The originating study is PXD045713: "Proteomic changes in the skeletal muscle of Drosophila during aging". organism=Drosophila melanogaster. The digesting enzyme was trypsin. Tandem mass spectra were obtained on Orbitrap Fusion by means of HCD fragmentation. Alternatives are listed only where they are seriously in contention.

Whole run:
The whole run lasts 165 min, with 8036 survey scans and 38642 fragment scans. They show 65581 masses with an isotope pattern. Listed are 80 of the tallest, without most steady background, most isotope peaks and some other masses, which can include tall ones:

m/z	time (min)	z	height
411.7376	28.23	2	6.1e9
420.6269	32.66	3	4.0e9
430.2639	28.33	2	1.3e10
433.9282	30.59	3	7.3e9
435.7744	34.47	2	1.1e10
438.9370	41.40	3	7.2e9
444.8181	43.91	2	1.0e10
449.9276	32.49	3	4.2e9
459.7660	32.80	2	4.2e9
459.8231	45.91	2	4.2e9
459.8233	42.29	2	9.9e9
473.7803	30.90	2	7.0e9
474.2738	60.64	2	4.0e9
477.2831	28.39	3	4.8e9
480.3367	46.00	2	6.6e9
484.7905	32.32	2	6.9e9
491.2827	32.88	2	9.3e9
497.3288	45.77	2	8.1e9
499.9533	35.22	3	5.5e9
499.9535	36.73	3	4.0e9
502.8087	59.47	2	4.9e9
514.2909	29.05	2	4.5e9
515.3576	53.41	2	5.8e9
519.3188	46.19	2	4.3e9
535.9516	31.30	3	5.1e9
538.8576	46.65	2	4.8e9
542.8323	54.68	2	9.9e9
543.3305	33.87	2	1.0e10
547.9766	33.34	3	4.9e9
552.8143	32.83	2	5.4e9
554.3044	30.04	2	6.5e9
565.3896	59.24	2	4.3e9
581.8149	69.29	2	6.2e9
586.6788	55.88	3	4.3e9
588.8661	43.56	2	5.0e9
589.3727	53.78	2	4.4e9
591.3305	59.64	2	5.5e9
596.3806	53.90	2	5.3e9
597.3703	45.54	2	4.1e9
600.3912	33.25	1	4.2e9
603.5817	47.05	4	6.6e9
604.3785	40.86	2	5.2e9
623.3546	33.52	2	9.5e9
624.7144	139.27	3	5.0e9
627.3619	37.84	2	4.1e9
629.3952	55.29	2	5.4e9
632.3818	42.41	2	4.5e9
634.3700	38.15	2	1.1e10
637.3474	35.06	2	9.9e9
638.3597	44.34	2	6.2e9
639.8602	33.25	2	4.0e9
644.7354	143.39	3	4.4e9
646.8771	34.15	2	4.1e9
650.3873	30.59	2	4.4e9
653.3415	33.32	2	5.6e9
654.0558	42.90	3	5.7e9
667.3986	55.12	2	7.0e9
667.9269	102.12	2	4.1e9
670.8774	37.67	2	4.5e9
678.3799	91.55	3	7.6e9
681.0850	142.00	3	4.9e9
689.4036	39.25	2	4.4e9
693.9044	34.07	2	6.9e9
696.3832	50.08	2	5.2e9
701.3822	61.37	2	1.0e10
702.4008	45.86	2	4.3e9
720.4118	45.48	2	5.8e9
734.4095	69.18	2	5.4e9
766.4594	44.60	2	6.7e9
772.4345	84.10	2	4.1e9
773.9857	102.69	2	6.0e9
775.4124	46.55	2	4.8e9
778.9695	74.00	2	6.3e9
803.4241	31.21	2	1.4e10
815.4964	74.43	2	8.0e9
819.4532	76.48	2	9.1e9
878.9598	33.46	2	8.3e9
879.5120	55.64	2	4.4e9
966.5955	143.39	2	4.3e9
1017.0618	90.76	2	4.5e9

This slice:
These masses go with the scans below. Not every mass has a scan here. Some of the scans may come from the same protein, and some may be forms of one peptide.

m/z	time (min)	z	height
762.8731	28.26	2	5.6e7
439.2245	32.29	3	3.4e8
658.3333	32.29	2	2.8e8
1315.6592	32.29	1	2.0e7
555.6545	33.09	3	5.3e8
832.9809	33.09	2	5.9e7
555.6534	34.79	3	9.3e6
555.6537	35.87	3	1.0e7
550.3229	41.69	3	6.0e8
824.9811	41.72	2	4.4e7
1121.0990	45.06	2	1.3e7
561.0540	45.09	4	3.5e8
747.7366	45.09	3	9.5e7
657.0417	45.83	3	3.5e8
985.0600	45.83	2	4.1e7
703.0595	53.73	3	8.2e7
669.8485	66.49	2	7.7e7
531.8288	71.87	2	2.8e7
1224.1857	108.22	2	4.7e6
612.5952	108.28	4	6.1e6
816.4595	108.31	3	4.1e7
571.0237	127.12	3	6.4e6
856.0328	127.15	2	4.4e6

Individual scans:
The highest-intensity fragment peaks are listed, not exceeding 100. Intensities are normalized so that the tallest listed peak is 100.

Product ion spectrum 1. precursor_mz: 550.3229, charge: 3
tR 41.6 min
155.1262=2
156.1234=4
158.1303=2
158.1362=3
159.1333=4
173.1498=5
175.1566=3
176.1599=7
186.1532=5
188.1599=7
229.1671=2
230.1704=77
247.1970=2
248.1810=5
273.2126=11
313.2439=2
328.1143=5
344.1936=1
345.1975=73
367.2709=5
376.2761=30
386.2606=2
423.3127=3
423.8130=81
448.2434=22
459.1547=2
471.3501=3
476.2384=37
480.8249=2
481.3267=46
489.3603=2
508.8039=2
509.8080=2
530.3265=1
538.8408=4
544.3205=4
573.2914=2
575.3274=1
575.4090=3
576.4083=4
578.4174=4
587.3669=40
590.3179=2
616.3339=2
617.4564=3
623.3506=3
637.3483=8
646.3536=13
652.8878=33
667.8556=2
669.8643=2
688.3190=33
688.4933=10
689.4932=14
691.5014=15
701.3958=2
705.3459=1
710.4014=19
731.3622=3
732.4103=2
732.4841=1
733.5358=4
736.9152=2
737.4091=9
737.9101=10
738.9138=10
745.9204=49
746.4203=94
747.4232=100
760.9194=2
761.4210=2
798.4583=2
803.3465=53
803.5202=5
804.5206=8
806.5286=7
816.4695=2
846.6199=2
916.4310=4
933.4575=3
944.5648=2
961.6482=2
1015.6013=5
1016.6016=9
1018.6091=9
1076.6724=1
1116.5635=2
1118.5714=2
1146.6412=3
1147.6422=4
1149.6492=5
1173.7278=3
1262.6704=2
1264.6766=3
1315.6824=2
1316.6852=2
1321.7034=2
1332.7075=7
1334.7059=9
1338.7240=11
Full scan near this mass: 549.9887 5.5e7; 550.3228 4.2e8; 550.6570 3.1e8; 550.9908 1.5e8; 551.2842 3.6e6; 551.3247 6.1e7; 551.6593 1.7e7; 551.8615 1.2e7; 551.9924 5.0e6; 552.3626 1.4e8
First choice: [TMT6plex]-DMPDDLK[TMT6plex]K[TMT6plex]
ID confidence: confident, 99%
From: Sodium/potassium-transporting ATPase subunit beta-1 (nrv1, Q24046)
Peak identities: 230.17 -> cleaved tag; 328.11 -> int PDD; 345.20 -> b1; 367.27 -> y2²⁺; 376.28 -> y1; 423.81 -> y3²⁺; 448.24 -> a2; 459.15 -> int MPDD; 471.35 -> int LK[TMT6plex]; 476.24 -> b2; 481.33 -> y4²⁺; 530.33 -> y5-NH3²⁺; 538.84 -> y5²⁺; 544.32 -> precursor-H2O³⁺; 573.29 -> b3; 587.37 -> y6²⁺; 637.35 -> b7²⁺; 652.89 -> y7²⁺; 688.32 -> b4; 733.54 -> y2; 798.46 -> int PDDLK[TMT6plex]; 803.35 -> b5; 846.62 -> y3; 916.43 -> b6; 961.65 -> y4; 1076.67 -> y5; 1173.73 -> y6

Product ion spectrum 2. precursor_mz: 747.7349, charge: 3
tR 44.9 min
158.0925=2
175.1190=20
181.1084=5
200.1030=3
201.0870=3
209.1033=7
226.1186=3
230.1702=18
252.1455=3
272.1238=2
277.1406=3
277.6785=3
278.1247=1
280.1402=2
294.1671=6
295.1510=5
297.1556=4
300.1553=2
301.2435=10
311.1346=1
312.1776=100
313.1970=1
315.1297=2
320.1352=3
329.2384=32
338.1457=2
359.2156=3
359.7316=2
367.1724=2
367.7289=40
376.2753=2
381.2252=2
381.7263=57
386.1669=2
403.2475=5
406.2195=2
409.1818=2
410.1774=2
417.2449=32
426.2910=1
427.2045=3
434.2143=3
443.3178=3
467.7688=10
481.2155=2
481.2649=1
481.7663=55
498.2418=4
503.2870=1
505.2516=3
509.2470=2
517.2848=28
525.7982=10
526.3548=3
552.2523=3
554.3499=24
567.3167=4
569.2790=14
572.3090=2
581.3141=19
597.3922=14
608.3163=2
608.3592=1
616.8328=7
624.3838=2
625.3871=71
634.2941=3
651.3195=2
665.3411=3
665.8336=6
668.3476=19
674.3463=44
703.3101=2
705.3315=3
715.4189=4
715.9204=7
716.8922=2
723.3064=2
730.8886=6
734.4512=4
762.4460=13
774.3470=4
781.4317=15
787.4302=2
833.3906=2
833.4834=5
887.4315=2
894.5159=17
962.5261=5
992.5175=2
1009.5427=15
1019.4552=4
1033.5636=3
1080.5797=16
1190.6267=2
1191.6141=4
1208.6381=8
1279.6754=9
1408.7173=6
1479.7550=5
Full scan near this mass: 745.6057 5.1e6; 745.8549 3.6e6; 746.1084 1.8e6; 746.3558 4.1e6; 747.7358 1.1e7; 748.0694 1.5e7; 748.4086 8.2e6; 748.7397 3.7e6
First choice: [TMT6plex]-VPQAHAEAQADLLVAADHR
ID confidence: confident, 99%
From: FI03684p (CG10512-RA, B5RIN9)
Peak identities: 158.09 -> y1-NH3; 175.12 -> y1; 181.11 -> int AH-CO; 200.10 -> int QA; 201.09 -> int AE; 209.10 -> int AH; 226.12 -> int PQ; 230.17 -> cleaved tag; 272.12 -> int AEA; 280.14 -> int AHA; 294.17 -> y2-H2O; 295.15 -> y2-NH3; 297.16 -> int PQA; 300.16 -> int ADL; 301.24 -> a1; 312.18 -> y2; 315.13 -> int QAD; 320.14 -> int HAE-H2O; 329.24 -> b1; 338.15 -> int HAE; 381.73 -> b5²⁺; 386.17 -> int AQAD; 409.18 -> int AHAE; 410.18 -> y3-NH3; 417.24 -> b6²⁺; 426.29 -> b2; 427.20 -> y3; 434.21 -> int PQAH; 481.22 -> y4-NH3; 481.77 -> b7²⁺; 498.24 -> y4; 505.25 -> int PQAHA; 517.28 -> b8²⁺; 526.35 -> a3; 552.25 -> y5-NH3; 554.35 -> b3; 569.28 -> y5; 572.31 -> b9-H2O²⁺; 581.31 -> b9²⁺; 597.39 -> a4; 608.32 -> b10-NH3²⁺; 608.36 -> b4-NH3; 616.83 -> b10²⁺; 625.39 -> b4; 634.29 -> int PQAHAE; 651.32 -> y6-NH3; 665.34 -> b11-H2O²⁺; 665.83 -> b11-NH3²⁺; 668.35 -> y6; 674.35 -> b11²⁺; 730.89 -> b12²⁺; 734.45 -> a5; 762.45 -> b5; 781.43 -> y7; 787.43 -> b13²⁺; 833.48 -> b6; 894.52 -> y8; 962.53 -> b7; 992.52 -> y9-NH3; 1009.54 -> y9; 1033.56 -> b8; 1080.58 -> y10; 1190.63 -> y11-H2O; 1191.61 -> y11-NH3; 1208.64 -> y11; 1279.68 -> y12; 1408.72 -> y13; 1479.76 -> y14

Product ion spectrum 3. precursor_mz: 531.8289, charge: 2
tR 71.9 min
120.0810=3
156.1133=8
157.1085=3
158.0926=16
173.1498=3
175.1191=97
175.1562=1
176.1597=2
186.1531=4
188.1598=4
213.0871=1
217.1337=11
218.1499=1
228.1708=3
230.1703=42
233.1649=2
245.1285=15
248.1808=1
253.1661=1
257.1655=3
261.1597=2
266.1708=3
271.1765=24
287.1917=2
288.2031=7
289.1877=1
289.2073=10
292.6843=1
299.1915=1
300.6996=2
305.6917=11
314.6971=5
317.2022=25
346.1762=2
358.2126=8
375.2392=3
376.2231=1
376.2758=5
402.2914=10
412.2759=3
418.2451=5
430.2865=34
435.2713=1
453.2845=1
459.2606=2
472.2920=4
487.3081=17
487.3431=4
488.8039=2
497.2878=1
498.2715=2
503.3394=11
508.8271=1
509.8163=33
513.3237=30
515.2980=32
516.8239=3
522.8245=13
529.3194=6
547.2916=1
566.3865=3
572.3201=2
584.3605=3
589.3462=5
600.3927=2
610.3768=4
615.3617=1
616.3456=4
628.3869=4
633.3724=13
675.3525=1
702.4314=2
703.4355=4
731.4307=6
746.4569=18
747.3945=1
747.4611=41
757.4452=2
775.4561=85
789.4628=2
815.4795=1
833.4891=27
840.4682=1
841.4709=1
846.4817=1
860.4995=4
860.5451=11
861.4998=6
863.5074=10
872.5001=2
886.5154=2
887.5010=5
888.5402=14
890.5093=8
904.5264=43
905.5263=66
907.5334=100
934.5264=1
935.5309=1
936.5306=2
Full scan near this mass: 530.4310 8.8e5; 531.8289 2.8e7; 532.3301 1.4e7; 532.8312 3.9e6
First choice: [TMT6plex]-SLTPFLR
ID confidence: fairly confident, 95%
From: GH23780p (ND-15, Q7K1C0)
Peak identities: 120.08 -> F immonium; 157.11 -> y1-H2O; 158.09 -> y1-NH3; 175.12 -> y1; 217.13 -> int PF-CO; 230.17 -> cleaved tag; 233.16 -> int FL-CO; 245.13 -> int PF; 261.16 -> int FL; 271.18 -> y2-NH3; 288.20 -> y2; 289.21 -> a1; 317.20 -> b1; 346.18 -> int TPF; 358.21 -> int PFL; 402.29 -> a2; 412.28 -> b2-H2O; 418.25 -> y3-NH3; 430.29 -> b2; 435.27 -> y3; 459.26 -> int LTPF; 503.34 -> a3; 513.32 -> b3-H2O; 515.30 -> y4-NH3; 522.82 -> precursor-H2O²⁺; 600.39 -> a4; 610.38 -> b4-H2O; 615.36 -> y5-H2O; 616.35 -> y5-NH3; 628.39 -> b4; 633.37 -> y5; 746.46 -> y6; 747.46 -> a5; 757.45 -> b5-H2O; 775.46 -> b5; 860.55 -> a6; 888.54 -> b6

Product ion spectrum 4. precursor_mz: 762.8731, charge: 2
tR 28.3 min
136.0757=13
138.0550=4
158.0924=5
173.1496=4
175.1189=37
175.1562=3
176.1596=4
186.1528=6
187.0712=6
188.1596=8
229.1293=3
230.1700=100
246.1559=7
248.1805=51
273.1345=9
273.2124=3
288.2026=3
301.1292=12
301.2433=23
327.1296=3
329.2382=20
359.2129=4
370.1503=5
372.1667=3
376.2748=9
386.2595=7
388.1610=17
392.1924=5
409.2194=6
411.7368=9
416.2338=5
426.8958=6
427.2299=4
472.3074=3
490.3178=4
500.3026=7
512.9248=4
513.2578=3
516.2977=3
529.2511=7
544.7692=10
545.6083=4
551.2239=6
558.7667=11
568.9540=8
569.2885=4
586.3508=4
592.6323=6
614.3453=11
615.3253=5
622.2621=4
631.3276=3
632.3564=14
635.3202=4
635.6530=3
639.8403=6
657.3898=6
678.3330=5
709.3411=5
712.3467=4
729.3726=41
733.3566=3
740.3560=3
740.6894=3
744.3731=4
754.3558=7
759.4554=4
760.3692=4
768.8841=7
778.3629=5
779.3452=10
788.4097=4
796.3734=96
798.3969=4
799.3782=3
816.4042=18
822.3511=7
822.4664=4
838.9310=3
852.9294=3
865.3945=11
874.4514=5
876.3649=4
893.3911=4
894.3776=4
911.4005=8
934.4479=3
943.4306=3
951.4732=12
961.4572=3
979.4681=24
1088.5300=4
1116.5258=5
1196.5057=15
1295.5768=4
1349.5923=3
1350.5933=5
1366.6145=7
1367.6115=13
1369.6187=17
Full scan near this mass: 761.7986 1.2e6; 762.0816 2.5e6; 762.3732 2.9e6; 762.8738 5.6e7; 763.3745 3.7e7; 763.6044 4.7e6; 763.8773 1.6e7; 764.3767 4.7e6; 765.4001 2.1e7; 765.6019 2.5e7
First choice: [TMT6plex]-VGNNDSYHYAR
ID confidence: confident, 99%
From: 1,4-alpha-glucan branching enzyme (AGBE-RA, U3NIM6)
Peak identities: 136.08 -> Y immonium; 158.09 -> y1-NH3; 175.12 -> y1; 229.13 -> y2-NH3; 230.17 -> cleaved tag; 246.16 -> y2; 273.13 -> int YH-CO; 301.13 -> int YH; 301.24 -> a1; 329.24 -> b1; 370.15 -> int SYH-H2O; 372.17 -> int HYA; 386.26 -> b2; 388.16 -> int SYH; 392.19 -> y3-NH3; 409.22 -> y3; 472.31 -> a3; 500.30 -> b3; 529.25 -> y4-NH3; 551.22 -> int SYHY; 558.77 -> b8²⁺; 586.35 -> a4; 614.35 -> b4; 709.34 -> y5; 712.35 -> b5-NH3; 729.37 -> b5; 754.36 -> precursor-NH3²⁺; 778.36 -> y6-H2O; 779.35 -> y6-NH3; 788.41 -> a6; 796.37 -> y6; 798.40 -> b6-H2O; 799.38 -> b6-NH3; 816.40 -> b6; 893.39 -> y7-H2O; 894.38 -> y7-NH3; 911.40 -> y7; 951.47 -> a7; 961.46 -> b7-H2O; 979.47 -> b7; 1088.53 -> a8; 1116.53 -> b8; 1196.51 -> y10

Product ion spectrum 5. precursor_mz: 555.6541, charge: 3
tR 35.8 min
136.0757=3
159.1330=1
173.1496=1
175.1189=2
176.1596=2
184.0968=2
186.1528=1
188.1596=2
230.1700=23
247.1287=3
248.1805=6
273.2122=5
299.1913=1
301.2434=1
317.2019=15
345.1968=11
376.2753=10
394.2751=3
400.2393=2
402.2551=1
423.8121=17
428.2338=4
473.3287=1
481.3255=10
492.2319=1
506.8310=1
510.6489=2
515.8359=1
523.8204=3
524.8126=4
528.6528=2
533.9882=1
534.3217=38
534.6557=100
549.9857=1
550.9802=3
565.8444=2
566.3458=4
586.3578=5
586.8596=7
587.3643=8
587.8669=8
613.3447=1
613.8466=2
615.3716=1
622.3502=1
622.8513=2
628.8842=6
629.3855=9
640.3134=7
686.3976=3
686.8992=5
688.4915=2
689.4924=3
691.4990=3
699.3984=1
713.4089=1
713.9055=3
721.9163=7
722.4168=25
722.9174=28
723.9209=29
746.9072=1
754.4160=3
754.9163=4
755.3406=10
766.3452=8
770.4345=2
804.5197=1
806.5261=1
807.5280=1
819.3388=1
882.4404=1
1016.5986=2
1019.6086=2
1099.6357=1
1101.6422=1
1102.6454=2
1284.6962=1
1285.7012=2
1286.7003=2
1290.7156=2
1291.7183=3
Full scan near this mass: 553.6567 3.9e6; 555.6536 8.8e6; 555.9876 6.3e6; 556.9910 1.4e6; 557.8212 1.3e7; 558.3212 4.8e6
Relative to scan 1, this peptide measures about 15.99 Da heavier. Shared peaks include that scan's b1, y1, y3²⁺, y4²⁺ and y6²⁺. Shifted by that mass: that scan's b2 to 492.23, b5 to 819.34.
First choice: [TMT6plex]-DM[Oxidation]PDDLK[TMT6plex]K[TMT6plex]
ID confidence: fairly confident, 90%
From: Sodium/potassium-transporting ATPase subunit beta-1 (nrv1, Q24046)
Peak identities: 230.17 -> cleaved tag; 317.20 -> a1; 345.20 -> b1; 376.28 -> y1; 423.81 -> y3²⁺; 428.23 -> b2-CH4SO; 481.33 -> y4²⁺; 492.23 -> b2; 534.32 -> precursor-CH4SO³⁺; 587.36 -> y6²⁺; 587.87 -> y6²⁺ M+1; 640.31 -> b4-CH4SO; 755.34 -> b5-CH4SO; 819.34 -> b5

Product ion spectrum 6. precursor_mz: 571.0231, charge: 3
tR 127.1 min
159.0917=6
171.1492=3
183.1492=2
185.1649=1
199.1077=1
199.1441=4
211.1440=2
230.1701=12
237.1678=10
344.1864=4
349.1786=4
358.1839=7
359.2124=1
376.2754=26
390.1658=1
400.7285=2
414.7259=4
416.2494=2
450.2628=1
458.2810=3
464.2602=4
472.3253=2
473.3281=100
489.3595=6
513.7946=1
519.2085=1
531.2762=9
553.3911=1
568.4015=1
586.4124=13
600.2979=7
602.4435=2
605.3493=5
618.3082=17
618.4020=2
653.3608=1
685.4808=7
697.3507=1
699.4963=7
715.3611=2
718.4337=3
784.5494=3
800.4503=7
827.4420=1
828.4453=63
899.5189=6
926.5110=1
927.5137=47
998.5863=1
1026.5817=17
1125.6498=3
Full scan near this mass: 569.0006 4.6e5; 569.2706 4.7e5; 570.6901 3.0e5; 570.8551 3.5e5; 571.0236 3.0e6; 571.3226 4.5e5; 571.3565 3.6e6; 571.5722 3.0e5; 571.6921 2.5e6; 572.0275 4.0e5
First choice: [TMT6plex]-WDSPLVVVLPK[TMT6plex]
ID confidence: confident, 99%
From: Protein KTI12 homolog (EG:39E1.2, O46079)
Peak identities: 159.09 -> W immonium; 171.15 -> int VV-CO; 183.15 -> int PL-CO; 199.14 -> int VV; 211.14 -> int PL; 230.17 -> cleaved tag; 237.17 -> y2²⁺; 376.28 -> y1; 416.25 -> b1; 473.33 -> y2; 531.28 -> b2; 568.40 -> y3-H2O; 586.41 -> y3; 600.30 -> b3-H2O; 618.31 -> b3; 685.48 -> y4; 697.35 -> b4-H2O; 715.36 -> b4; 784.55 -> y5; 800.45 -> a5; 828.45 -> b5; 899.52 -> a6; 927.51 -> b6; 998.59 -> a7; 1026.58 -> b7; 1125.65 -> b8

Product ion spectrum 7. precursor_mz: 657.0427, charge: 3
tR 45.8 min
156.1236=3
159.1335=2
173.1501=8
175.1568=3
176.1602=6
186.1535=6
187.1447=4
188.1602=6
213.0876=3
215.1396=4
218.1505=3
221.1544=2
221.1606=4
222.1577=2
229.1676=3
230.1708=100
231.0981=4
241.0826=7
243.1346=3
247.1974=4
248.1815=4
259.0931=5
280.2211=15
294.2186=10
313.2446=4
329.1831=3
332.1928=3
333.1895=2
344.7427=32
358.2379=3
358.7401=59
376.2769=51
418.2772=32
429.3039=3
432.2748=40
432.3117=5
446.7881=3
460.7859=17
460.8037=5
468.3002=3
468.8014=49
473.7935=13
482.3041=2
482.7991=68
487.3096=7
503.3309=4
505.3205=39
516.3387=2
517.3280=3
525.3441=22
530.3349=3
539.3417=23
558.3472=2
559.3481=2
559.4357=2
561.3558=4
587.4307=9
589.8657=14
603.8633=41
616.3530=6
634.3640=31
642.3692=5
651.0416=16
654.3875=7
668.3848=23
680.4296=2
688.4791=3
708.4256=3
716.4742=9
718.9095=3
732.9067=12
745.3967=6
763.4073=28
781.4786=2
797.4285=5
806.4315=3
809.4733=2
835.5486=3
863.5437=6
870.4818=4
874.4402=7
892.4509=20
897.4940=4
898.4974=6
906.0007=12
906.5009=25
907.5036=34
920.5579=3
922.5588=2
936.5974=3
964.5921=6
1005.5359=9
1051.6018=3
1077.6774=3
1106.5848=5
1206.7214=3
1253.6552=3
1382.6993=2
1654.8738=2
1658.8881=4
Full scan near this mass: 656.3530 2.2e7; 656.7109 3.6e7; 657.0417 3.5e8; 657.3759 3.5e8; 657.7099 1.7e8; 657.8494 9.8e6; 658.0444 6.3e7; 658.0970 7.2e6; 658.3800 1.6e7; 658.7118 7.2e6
First choice: [TMT6plex]-K[TMT6plex]EFTLEEEEK[TMT6plex]
ID confidence: confident, 99%
From: Troponin I (wupA, P36188)
Peak identities: 187.14 -> int TL-CO; 215.14 -> int TL; 230.17 -> cleaved tag; 231.10 -> int EE-CO; 241.08 -> int EE-H2O; 243.13 -> int LE; 259.09 -> int EE; 294.22 -> b1²⁺; 358.74 -> b2²⁺; 376.28 -> y1; 432.27 -> b3²⁺; 473.79 -> b4-H2O²⁺; 482.80 -> b4²⁺; 487.31 -> y2-H2O; 505.32 -> y2; 530.33 -> b5-H2O²⁺; 539.34 -> b5²⁺; 559.44 -> a1; 587.43 -> b1; 603.86 -> b6²⁺; 616.35 -> y3-H2O; 634.36 -> y3; 651.04 -> precursor-H2O³⁺; 668.38 -> b7²⁺; 688.48 -> a2; 716.47 -> b2; 732.91 -> b8²⁺; 745.40 -> y4-H2O; 763.41 -> y4; 797.43 -> b9²⁺; 835.55 -> a3; 863.54 -> b3; 874.44 -> y5-H2O; 892.45 -> y5; 936.60 -> a4; 964.59 -> b4; 1005.54 -> y6; 1077.68 -> b5; 1106.58 -> y7; 1206.72 -> b6; 1253.66 -> y8; 1382.70 -> y9

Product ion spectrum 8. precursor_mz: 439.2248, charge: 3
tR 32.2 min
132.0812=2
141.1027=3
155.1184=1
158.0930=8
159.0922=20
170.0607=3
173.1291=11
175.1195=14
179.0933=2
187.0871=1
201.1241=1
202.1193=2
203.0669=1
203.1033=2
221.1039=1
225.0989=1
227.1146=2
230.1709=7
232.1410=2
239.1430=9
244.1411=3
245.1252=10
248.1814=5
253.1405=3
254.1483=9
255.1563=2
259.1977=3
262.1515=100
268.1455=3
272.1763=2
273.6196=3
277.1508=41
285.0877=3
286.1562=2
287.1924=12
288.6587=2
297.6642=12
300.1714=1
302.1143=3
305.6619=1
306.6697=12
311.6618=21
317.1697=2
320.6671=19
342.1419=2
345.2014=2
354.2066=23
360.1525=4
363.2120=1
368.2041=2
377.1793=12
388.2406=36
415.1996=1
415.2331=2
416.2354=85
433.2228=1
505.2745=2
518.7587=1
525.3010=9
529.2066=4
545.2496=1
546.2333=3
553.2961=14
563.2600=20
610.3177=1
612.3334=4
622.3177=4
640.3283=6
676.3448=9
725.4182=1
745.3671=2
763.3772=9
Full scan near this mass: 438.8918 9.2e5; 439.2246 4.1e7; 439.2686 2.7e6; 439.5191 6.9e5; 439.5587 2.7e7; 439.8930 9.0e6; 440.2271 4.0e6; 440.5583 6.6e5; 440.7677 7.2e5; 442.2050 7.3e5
First choice: [TMT6plex]-GEHSLWDSR
ID confidence: confident, 99%
From: 1,4-alpha-glucan branching enzyme (AGBE-RA, U3NIM6)
Peak identities: 158.09 -> y1-NH3; 159.09 -> W immonium; 173.13 -> int SL-CO; 175.12 -> y1; 201.12 -> int SL; 203.07 -> int DS; 225.10 -> int HS; 230.17 -> cleaved tag; 244.14 -> y2-H2O; 245.13 -> y2-NH3; 259.20 -> a1; 262.15 -> y2; 268.15 -> b3-H2O²⁺; 272.18 -> int LW-CO; 273.62 -> y4-NH3²⁺; 277.15 -> b3²⁺; 287.19 -> b1; 300.17 -> int LW; 302.11 -> int WD; 311.66 -> b4-H2O²⁺; 320.67 -> b4²⁺; 360.15 -> y3-NH3; 368.20 -> b5-H2O²⁺; 377.18 -> y3; 388.24 -> a2; 415.20 -> int LWD; 416.24 -> b2; 433.22 -> precursor-H2O³⁺; 518.76 -> b7-H2O²⁺; 525.30 -> a3; 545.25 -> y4-H2O; 546.23 -> y4-NH3; 553.30 -> b3; 563.26 -> y4; 612.33 -> a4; 622.32 -> b4-H2O; 640.33 -> b4; 676.34 -> y5; 745.37 -> y6-H2O; 763.38 -> y6

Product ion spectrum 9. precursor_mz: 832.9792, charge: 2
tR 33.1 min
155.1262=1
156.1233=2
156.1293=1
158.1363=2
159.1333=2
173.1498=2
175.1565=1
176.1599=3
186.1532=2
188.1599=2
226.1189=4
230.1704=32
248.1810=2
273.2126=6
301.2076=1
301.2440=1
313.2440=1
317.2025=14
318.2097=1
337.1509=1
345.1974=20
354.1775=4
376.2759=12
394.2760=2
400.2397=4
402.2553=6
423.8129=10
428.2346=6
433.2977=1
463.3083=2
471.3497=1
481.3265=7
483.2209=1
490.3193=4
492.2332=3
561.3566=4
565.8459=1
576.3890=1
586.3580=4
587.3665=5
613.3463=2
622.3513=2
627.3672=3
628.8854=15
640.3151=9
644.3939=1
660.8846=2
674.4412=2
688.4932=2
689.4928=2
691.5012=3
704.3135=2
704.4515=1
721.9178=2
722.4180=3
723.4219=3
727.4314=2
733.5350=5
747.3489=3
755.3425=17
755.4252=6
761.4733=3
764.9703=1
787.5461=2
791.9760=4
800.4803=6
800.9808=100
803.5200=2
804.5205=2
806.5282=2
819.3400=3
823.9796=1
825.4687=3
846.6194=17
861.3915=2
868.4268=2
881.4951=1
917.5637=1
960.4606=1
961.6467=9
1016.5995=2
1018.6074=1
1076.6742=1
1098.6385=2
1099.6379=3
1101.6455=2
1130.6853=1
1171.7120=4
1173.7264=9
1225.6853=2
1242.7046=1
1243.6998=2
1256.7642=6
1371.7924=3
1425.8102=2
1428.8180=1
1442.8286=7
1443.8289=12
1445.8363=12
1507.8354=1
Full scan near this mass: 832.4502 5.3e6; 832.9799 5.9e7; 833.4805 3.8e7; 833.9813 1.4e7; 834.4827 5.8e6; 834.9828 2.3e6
The same neutral mass as scan 5, in a different charge state, but 3 min earlier. Recurring here: that scan's b1, b2, b5, y1, y4²⁺ and y6²⁺.
First choice: [TMT6plex]-DM[Oxidation]PDDLK[TMT6plex]K[TMT6plex]
ID confidence: confident, 99%
From: Sodium/potassium-transporting ATPase subunit beta-1 (nrv1, Q24046)
Peak identities: 230.17 -> cleaved tag; 317.20 -> a1; 345.20 -> b1; 376.28 -> y1; 428.23 -> b2-CH4SO; 481.33 -> y4²⁺; 492.23 -> b2; 587.37 -> y6²⁺; 628.89 -> y7-CH4SO²⁺; 640.32 -> b4-CH4SO; 660.88 -> y7²⁺; 704.31 -> b4; 733.54 -> y2; 755.34 -> b5-CH4SO; 800.98 -> precursor-CH4SO²⁺; 819.34 -> b5; 823.98 -> precursor-H2O²⁺; 846.62 -> y3; 868.43 -> b6-CH4SO; 961.65 -> y4; 1076.67 -> y5; 1173.73 -> y6; 1225.69 -> b7-CH4SO; 1256.76 -> y7-CH4SO

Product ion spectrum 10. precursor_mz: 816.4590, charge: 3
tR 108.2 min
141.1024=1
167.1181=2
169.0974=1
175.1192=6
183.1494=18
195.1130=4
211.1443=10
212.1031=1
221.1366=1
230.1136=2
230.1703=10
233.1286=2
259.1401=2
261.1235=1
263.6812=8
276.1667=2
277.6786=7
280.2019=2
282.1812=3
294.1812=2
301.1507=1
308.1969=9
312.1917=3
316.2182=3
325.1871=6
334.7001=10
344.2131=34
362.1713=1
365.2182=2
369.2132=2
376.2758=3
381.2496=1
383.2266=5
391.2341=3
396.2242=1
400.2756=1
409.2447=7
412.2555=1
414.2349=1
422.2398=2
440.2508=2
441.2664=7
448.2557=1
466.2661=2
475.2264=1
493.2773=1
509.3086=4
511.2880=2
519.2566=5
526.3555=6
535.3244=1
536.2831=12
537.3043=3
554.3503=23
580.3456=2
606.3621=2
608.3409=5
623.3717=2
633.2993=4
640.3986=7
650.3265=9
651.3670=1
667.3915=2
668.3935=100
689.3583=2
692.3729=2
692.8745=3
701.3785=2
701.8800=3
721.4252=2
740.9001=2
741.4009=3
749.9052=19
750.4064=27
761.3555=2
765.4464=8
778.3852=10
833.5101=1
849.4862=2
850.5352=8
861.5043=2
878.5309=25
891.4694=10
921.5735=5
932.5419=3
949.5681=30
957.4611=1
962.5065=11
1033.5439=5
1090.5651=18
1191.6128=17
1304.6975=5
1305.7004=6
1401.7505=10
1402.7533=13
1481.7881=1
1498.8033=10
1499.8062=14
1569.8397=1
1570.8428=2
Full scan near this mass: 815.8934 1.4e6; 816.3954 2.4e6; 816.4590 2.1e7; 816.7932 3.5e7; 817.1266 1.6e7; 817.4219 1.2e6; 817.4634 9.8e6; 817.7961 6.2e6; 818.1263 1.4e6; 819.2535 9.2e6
First choice: [TMT6plex]-NPLNPLAPPLTGAALQNPYTR
ID confidence: confident, 99%
From: Cuticular protein 47Ee (Cpr47Ee, A1Z8H6)
Peak identities: 141.10 -> int AP-CO; 167.12 -> int PP-CO; 169.10 -> int AP; 175.12 -> y1; 183.15 -> int PL-CO; 195.11 -> int PP; 211.14 -> int PL; 212.10 -> int NP; 230.11 -> int TGA; 230.17 -> cleaved tag; 233.13 -> int PY-CO; 259.14 -> y2-NH3; 261.12 -> int PY; 276.17 -> y2; 282.18 -> int PLA; 294.18 -> int PLT-H2O; 301.15 -> int TGAA; 308.20 -> int PPL; 312.19 -> int PLT; 316.22 -> a1; 325.19 -> int PLN; 344.21 -> b1; 362.17 -> int PYT; 369.21 -> int PLTG; 396.22 -> int NPLA; 409.24 -> int PPLT; 422.24 -> int PLNP; 440.25 -> int PLTGA; 441.27 -> b2; 466.27 -> int PPLTG; 511.29 -> int PLTGAA; 519.26 -> y4-NH3; 526.36 -> a3; 535.32 -> int PLNPL; 536.28 -> y4; 537.30 -> int PPLTGA; 554.35 -> b3; 606.36 -> int PLNPLA; 633.30 -> y5-NH3; 640.40 -> a4; 650.33 -> y5; 651.37 -> b4-NH3; 668.39 -> b4; 692.37 -> y13-H2O²⁺; 692.87 -> y13-H2O²⁺ M+1; 701.38 -> y13²⁺; 701.88 -> y13²⁺ M+1; 740.90 -> y14-H2O²⁺; 741.40 -> y14-H2O²⁺ M+1; 749.91 -> y14²⁺; 750.41 -> y14²⁺ M+1; 761.36 -> y6-NH3; 765.45 -> b5; 778.39 -> y6; 850.54 -> a6; 861.50 -> b6-NH3; 878.53 -> b6; 891.47 -> y7; 921.57 -> a7; 932.54 -> b7-NH3; 949.57 -> b7; 962.51 -> y8; 1033.54 -> y9; 1090.57 -> y10; 1191.61 -> y11; 1304.70 -> y12; 1305.70 -> y12 M+1; 1401.75 -> y13; 1402.75 -> y13 M+1; 1481.79 -> y14-NH3; 1498.80 -> y14; 1499.81 -> y14 M+1; 1569.84 -> y15; 1570.84 -> y15 M+1

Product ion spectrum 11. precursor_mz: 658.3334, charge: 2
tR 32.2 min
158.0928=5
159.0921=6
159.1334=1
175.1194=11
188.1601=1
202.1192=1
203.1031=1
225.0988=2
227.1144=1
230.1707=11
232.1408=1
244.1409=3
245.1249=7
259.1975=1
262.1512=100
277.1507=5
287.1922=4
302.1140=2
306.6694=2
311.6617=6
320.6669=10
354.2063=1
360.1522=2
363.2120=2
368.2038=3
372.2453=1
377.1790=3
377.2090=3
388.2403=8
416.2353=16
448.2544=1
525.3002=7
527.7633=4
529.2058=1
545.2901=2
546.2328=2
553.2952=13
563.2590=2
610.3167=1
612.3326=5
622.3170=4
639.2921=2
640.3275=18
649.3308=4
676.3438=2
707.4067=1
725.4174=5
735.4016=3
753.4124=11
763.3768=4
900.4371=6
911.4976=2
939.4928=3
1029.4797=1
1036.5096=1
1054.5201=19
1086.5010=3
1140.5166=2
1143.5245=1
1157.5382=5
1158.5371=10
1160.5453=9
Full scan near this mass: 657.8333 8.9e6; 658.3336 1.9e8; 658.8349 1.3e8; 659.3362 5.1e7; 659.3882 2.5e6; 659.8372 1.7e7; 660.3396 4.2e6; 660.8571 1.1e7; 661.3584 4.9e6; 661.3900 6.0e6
The same neutral mass as scan 8, at another charge and at about the same time. The peaks in common include scan 8's b4, b4²⁺, y1, y2, y3, y4, y5 and y6.
First choice: [TMT6plex]-GEHSLWDSR
ID confidence: confident, 99%
From: 1,4-alpha-glucan branching enzyme (AGBE-RA, U3NIM6)
Peak identities: 158.09 -> y1-NH3; 159.09 -> W immonium; 175.12 -> y1; 225.10 -> int HS; 230.17 -> cleaved tag; 244.14 -> y2-H2O; 245.12 -> y2-NH3; 259.20 -> a1; 262.15 -> y2; 287.19 -> b1; 302.11 -> int WD; 311.66 -> b4-H2O²⁺; 320.67 -> b4²⁺; 360.15 -> y3-NH3; 368.20 -> b5-H2O²⁺; 377.18 -> y3; 377.21 -> b5²⁺; 388.24 -> a2; 416.24 -> b2; 525.30 -> a3; 527.76 -> b7²⁺; 546.23 -> y4-NH3; 553.30 -> b3; 563.26 -> y4; 612.33 -> a4; 622.32 -> b4-H2O; 640.33 -> b4; 649.33 -> precursor-H2O²⁺; 676.34 -> y5; 725.42 -> a5; 735.40 -> b5-H2O; 753.41 -> b5; 763.38 -> y6; 900.44 -> y7; 911.50 -> a6; 939.49 -> b6; 1029.48 -> y8; 1036.51 -> b7-H2O; 1054.52 -> b7

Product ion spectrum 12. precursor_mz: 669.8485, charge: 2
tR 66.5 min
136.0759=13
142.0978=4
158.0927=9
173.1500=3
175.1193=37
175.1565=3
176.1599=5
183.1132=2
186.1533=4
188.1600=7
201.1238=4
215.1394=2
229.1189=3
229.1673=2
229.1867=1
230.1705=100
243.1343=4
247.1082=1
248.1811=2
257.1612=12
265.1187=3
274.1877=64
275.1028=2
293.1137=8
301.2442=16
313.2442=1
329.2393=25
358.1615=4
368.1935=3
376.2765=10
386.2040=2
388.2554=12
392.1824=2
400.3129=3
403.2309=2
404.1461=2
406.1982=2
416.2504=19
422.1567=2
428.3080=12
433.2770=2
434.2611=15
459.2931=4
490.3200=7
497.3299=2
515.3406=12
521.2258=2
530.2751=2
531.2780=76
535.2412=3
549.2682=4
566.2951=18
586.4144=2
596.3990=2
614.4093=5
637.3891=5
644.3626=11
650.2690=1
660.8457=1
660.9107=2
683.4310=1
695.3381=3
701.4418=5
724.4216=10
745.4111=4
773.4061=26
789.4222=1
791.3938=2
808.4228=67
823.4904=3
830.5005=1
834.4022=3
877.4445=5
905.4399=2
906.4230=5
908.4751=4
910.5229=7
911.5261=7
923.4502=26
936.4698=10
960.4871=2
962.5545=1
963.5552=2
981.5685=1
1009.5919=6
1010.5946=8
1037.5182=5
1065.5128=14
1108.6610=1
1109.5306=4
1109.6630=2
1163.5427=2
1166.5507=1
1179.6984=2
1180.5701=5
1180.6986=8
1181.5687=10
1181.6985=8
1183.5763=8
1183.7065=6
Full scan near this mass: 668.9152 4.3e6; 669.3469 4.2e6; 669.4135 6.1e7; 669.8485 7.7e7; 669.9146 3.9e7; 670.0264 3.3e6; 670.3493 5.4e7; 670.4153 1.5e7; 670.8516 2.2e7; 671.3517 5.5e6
First choice: [TMT6plex]-WDLEYEVR
ID confidence: confident, 99%
From: Troponin I (wupA, P36188)
Peak identities: 136.08 -> Y immonium; 158.09 -> y1-NH3; 175.12 -> y1; 201.12 -> int DL-CO; 215.14 -> int LE-CO; 229.12 -> int DL; 230.17 -> cleaved tag; 243.13 -> int LE; 257.16 -> y2-NH3; 265.12 -> int EY-CO; 274.19 -> y2; 275.10 -> int EY-H2O; 293.11 -> int EY; 358.16 -> int DLE; 386.20 -> y3-NH3; 388.26 -> a1; 392.18 -> int YEV; 403.23 -> y3; 404.15 -> int EYE-H2O; 406.20 -> int LEY; 416.25 -> b1; 422.16 -> int EYE; 521.23 -> int DLEY; 531.28 -> b2; 535.24 -> int LEYE; 549.27 -> y4-NH3; 566.30 -> y4; 644.36 -> b3; 660.85 -> precursor-H2O²⁺; 695.34 -> y5; 745.41 -> a4; 773.41 -> b4; 791.39 -> y6-NH3; 808.42 -> y6; 905.44 -> y7-H2O; 906.42 -> y7-NH3; 908.48 -> a5; 923.45 -> y7; 936.47 -> b5; 1037.52 -> a6; 1065.51 -> b6
Likely also present: [TMT6plex]-VVSVSFNK[TMT6plex] [z=2] - 376.28 -> y1; 428.31 -> b2; 490.32 -> y2; 515.34 -> b3; 614.41 -> b4; 637.39 -> y3; 701.44 -> b5; 724.42 -> y4; 823.49 -> y5; 910.52 -> y6; 962.55 -> b7; 1009.59 -> y7

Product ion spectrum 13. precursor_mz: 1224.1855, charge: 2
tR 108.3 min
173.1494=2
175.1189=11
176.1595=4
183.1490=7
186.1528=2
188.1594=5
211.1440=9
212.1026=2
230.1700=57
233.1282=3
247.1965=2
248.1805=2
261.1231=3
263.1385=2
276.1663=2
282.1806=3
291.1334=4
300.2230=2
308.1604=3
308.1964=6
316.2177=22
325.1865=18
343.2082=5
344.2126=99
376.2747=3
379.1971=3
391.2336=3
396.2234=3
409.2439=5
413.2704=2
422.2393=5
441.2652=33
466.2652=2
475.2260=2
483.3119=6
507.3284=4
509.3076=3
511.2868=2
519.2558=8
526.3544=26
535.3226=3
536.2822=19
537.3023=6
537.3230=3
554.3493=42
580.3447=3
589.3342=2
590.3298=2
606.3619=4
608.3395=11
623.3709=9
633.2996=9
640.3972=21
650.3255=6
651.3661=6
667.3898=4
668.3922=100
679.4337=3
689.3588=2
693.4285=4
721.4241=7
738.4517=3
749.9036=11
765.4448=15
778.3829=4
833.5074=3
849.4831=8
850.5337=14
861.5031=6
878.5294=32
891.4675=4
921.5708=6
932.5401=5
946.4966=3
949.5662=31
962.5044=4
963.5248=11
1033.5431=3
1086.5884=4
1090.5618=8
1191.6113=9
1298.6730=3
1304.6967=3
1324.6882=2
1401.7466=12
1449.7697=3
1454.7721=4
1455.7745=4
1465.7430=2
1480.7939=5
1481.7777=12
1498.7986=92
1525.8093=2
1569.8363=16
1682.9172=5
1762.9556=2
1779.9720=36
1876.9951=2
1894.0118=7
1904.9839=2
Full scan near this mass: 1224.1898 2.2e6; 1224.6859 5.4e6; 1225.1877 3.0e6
The same neutral mass as scan 10, at another charge and at about the same time. The peaks in common include that scan's y9, y10, y11, y12, y13, y14, y14²⁺ and y15.
First choice: [TMT6plex]-NPLNPLAPPLTGAALQNPYTR
ID confidence: confident, 99%
From: Cuticular protein 47Ee (Cpr47Ee, A1Z8H6)
Peak identities: 175.12 -> y1; 183.15 -> int PL-CO; 211.14 -> int PL; 212.10 -> int NP; 230.17 -> cleaved tag; 233.13 -> int PY-CO; 261.12 -> int PY; 276.17 -> y2; 282.18 -> int PLA; 308.20 -> int PPL; 316.22 -> a1; 325.19 -> int PLN; 344.21 -> b1; 396.22 -> int NPLA; 409.24 -> int PPLT; 413.27 -> a2; 422.24 -> int PLNP; 441.27 -> b2; 466.27 -> int PPLTG; 511.29 -> int PLTGAA; 519.26 -> y4-NH3; 526.35 -> a3; 535.32 -> int PLNPL; 536.28 -> y4; 537.30 -> int PPLTGA; 537.32 -> b3-NH3; 554.35 -> b3; 606.36 -> int PLNPLA; 633.30 -> y5-NH3; 640.40 -> a4; 650.33 -> y5; 651.37 -> b4-NH3; 668.39 -> b4; 749.90 -> y14²⁺; 765.44 -> b5; 778.38 -> y6; 850.53 -> a6; 861.50 -> b6-NH3; 878.53 -> b6; 891.47 -> y7; 921.57 -> a7; 932.54 -> b7-NH3; 949.57 -> b7; 962.50 -> y8; 1033.54 -> y9; 1090.56 -> y10; 1191.61 -> y11; 1304.70 -> y12; 1401.75 -> y13; 1480.79 -> y14-H2O; 1481.78 -> y14-NH3; 1498.80 -> y14; 1569.84 -> y15; 1682.92 -> y16; 1762.96 -> y17-NH3; 1779.97 -> y17; 1877.00 -> y18-NH3; 1894.01 -> y18

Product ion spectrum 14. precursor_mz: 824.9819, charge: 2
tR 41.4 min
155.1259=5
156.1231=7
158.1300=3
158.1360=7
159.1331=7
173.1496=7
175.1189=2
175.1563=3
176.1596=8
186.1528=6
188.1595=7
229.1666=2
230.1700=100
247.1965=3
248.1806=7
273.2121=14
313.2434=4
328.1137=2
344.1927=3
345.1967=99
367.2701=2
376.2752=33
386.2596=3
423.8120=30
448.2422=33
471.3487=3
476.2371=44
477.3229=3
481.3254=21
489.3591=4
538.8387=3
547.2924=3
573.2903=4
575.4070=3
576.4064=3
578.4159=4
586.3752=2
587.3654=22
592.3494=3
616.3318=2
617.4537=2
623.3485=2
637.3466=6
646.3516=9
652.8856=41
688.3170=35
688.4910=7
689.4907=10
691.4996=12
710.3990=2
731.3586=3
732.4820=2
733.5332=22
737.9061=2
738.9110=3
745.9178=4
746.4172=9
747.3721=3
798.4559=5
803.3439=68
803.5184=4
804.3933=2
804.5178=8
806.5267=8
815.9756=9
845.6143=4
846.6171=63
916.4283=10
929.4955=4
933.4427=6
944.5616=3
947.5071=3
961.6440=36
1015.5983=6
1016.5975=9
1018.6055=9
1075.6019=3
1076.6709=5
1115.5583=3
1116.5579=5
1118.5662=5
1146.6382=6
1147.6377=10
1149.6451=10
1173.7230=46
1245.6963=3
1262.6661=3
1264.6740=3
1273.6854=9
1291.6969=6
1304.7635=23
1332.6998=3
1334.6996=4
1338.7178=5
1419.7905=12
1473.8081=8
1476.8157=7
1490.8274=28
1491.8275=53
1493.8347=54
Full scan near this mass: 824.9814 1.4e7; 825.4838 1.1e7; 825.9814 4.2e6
Same neutral mass as scan 1, at another charge and at about the same time. Shared peaks include scan 1's y3, y4, y4²⁺, y5, y5²⁺, y6, y6²⁺ and y7²⁺.
First choice: [TMT6plex]-DMPDDLK[TMT6plex]K[TMT6plex]
ID confidence: confident, 99%
From: Sodium/potassium-transporting ATPase subunit beta-1 (nrv1, Q24046)
Peak identities: 230.17 -> cleaved tag; 328.11 -> int PDD; 345.20 -> b1; 376.28 -> y1; 448.24 -> a2; 471.35 -> int LK[TMT6plex]; 476.24 -> b2; 481.33 -> y4²⁺; 538.84 -> y5²⁺; 573.29 -> b3; 586.38 -> int DLK[TMT6plex]; 587.37 -> y6²⁺; 637.35 -> b7²⁺; 652.89 -> y7²⁺; 688.32 -> b4; 733.53 -> y2; 798.46 -> int PDDLK[TMT6plex]; 803.34 -> b5; 815.98 -> precursor-H2O²⁺; 846.62 -> y3; 916.43 -> b6; 961.64 -> y4; 1076.67 -> y5; 1173.72 -> y6; 1245.70 -> a7; 1273.69 -> b7; 1304.76 -> y7

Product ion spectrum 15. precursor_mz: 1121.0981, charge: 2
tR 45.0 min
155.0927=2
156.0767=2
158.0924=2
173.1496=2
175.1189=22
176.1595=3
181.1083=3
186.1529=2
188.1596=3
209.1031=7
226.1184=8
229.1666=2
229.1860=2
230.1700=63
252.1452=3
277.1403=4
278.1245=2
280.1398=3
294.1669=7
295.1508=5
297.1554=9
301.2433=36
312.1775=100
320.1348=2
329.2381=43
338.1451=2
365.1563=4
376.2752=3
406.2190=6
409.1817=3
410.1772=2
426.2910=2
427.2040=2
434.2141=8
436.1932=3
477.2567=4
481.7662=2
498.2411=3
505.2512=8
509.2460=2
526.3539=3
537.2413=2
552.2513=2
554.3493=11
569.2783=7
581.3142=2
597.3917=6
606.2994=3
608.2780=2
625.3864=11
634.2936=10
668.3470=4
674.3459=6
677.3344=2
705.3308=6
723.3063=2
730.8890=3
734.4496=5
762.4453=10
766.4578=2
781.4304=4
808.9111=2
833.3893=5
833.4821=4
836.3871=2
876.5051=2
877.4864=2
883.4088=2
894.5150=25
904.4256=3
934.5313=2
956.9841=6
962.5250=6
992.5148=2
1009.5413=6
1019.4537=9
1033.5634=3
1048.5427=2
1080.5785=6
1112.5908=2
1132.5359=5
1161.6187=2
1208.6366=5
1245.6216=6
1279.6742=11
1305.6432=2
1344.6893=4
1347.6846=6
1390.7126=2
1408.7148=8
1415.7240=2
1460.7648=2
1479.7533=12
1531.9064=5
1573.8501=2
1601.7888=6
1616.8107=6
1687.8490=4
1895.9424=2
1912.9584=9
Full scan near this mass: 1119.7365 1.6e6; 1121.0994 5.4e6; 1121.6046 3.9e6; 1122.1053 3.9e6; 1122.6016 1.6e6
Same neutral mass as scan 2, at another charge and at about the same time. Shared peaks include that scan's y7, y8, y9, y10, y11, y12, y13 and y14.
First choice: [TMT6plex]-VPQAHAEAQADLLVAADHR
ID confidence: confident, 99%
From: FI03684p (CG10512-RA, B5RIN9)
Peak identities: 158.09 -> y1-NH3; 175.12 -> y1; 181.11 -> int AH-CO; 209.10 -> int AH; 226.12 -> int PQ; 230.17 -> cleaved tag; 280.14 -> int AHA; 294.17 -> y2-H2O; 295.15 -> y2-NH3; 297.16 -> int PQA; 301.24 -> a1; 312.18 -> y2; 320.13 -> int HAE-H2O; 329.24 -> b1; 338.15 -> int HAE; 409.18 -> int AHAE; 410.18 -> y3-NH3; 426.29 -> b2; 427.20 -> y3; 434.21 -> int PQAH; 498.24 -> y4; 505.25 -> int PQAHA; 526.35 -> a3; 552.25 -> y5-NH3; 554.35 -> b3; 569.28 -> y5; 581.31 -> b9²⁺; 597.39 -> a4; 625.39 -> b4; 634.29 -> int PQAHAE; 668.35 -> y6; 674.35 -> b11²⁺; 730.89 -> b12²⁺; 734.45 -> a5; 762.45 -> b5; 781.43 -> y7; 808.91 -> y15²⁺; 833.48 -> b6; 876.51 -> y8-H2O; 877.49 -> y8-NH3; 894.52 -> y8; 934.53 -> a7; 956.98 -> y18²⁺; 962.53 -> b7; 992.51 -> y9-NH3; 1009.54 -> y9; 1033.56 -> b8; 1080.58 -> y10; 1112.59 -> precursor-NH3²⁺; 1161.62 -> b9; 1208.64 -> y11; 1279.67 -> y12; 1347.68 -> b11; 1390.71 -> y13-H2O; 1408.71 -> y13; 1460.76 -> b12; 1479.75 -> y14; 1573.85 -> b13; 1616.81 -> y15; 1687.85 -> y16; 1895.94 -> y18-NH3; 1912.96 -> y18

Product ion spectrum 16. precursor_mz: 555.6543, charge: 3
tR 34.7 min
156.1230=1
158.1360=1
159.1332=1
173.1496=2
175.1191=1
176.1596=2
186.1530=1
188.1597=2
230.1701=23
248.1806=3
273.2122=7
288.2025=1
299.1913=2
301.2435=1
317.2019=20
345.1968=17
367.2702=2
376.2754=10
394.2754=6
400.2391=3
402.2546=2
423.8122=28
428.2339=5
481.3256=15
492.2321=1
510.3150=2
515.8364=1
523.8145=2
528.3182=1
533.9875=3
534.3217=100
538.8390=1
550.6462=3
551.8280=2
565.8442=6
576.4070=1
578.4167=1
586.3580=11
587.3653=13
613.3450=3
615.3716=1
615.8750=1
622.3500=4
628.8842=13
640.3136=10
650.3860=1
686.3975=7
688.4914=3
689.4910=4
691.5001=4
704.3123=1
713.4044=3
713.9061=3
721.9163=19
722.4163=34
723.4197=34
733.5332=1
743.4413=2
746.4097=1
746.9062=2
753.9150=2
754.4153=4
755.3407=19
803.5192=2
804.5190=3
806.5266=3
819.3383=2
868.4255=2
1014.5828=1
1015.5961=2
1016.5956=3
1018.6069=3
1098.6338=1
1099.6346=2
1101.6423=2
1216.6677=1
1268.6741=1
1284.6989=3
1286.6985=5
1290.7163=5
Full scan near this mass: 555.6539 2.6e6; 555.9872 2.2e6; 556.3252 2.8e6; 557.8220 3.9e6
The same precursor as scan 5. Shared peaks include that scan's b1, b2, b5, y1, y3²⁺, y4²⁺ and y6²⁺.
First choice: [TMT6plex]-DM[Oxidation]PDDLK[TMT6plex]K[TMT6plex]
ID confidence: confident, 99%
From: Sodium/potassium-transporting ATPase subunit beta-1 (nrv1, Q24046)
Peak identities: 230.17 -> cleaved tag; 317.20 -> a1; 345.20 -> b1; 367.27 -> y2²⁺; 376.28 -> y1; 423.81 -> y3²⁺; 428.23 -> b2-CH4SO; 481.33 -> y4²⁺; 492.23 -> b2; 534.32 -> precursor-CH4SO³⁺; 538.84 -> y5²⁺; 587.37 -> y6²⁺; 640.31 -> b4-CH4SO; 704.31 -> b4; 733.53 -> y2; 755.34 -> b5-CH4SO; 819.34 -> b5; 868.43 -> b6-CH4SO

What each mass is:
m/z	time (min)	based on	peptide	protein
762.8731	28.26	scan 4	[TMT6plex]-VGNNDSYHYAR	AGBE-RA
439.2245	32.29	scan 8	[TMT6plex]-GEHSLWDSR	AGBE-RA
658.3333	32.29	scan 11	[TMT6plex]-GEHSLWDSR	AGBE-RA
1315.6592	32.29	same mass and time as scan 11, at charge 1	[TMT6plex]-GEHSLWDSR	AGBE-RA
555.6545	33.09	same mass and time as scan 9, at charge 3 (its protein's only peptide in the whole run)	[TMT6plex]-DM[Oxidation]PDDLK[TMT6plex]K[TMT6plex]	nrv1 (rests on one peptide)
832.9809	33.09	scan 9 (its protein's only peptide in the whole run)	[TMT6plex]-DM[Oxidation]PDDLK[TMT6plex]K[TMT6plex]	nrv1 (rests on one peptide)
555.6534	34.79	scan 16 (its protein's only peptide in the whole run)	[TMT6plex]-DM[Oxidation]PDDLK[TMT6plex]K[TMT6plex]	nrv1 (rests on one peptide)
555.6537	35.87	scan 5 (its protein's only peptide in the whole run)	[TMT6plex]-DM[Oxidation]PDDLK[TMT6plex]K[TMT6plex]	nrv1 (rests on one peptide)
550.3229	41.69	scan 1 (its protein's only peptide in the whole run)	[TMT6plex]-DMPDDLK[TMT6plex]K[TMT6plex]	nrv1 (rests on one peptide)
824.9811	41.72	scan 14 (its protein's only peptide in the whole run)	[TMT6plex]-DMPDDLK[TMT6plex]K[TMT6plex]	nrv1 (rests on one peptide)
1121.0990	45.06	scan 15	[TMT6plex]-VPQAHAEAQADLLVAADHR	FI03684p (B5RIN9)
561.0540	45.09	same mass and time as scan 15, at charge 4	[TMT6plex]-VPQAHAEAQADLLVAADHR	FI03684p (B5RIN9)
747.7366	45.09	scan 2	[TMT6plex]-VPQAHAEAQADLLVAADHR	FI03684p (B5RIN9)
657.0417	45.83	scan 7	[TMT6plex]-K[TMT6plex]EFTLEEEEK[TMT6plex]	wupA
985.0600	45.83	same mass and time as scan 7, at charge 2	[TMT6plex]-K[TMT6plex]EFTLEEEEK[TMT6plex]	wupA
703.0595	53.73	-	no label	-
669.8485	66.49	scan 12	[TMT6plex]-WDLEYEVR	wupA
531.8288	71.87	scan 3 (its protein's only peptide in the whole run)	[TMT6plex]-SLTPFLR	ND-15 (rests on one peptide)
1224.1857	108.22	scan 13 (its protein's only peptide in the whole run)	[TMT6plex]-NPLNPLAPPLTGAALQNPYTR	Cpr47Ee (rests on one peptide)
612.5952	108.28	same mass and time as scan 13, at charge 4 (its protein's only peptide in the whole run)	[TMT6plex]-NPLNPLAPPLTGAALQNPYTR	Cpr47Ee (rests on one peptide)
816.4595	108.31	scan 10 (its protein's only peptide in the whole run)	[TMT6plex]-NPLNPLAPPLTGAALQNPYTR	Cpr47Ee (rests on one peptide)
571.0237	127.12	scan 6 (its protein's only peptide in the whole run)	[TMT6plex]-WDSPLVVVLPK[TMT6plex]	EG:39E1.2 (rests on one peptide)
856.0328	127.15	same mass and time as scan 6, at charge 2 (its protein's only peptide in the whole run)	[TMT6plex]-WDSPLVVVLPK[TMT6plex]	EG:39E1.2 (rests on one peptide)

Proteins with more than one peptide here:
- Scans 4, 8 and 11: 2 peptides of 1,4-alpha-glucan branching enzyme (AGBE-RA, U3NIM6). These scans cover residues 341-349 and 578-588 of its 724 residues.
- Scans 7 and 12: 2 peptides of Troponin I (wupA, P36188). These scans cover residues 172-179 and 236-245 of its 269 residues.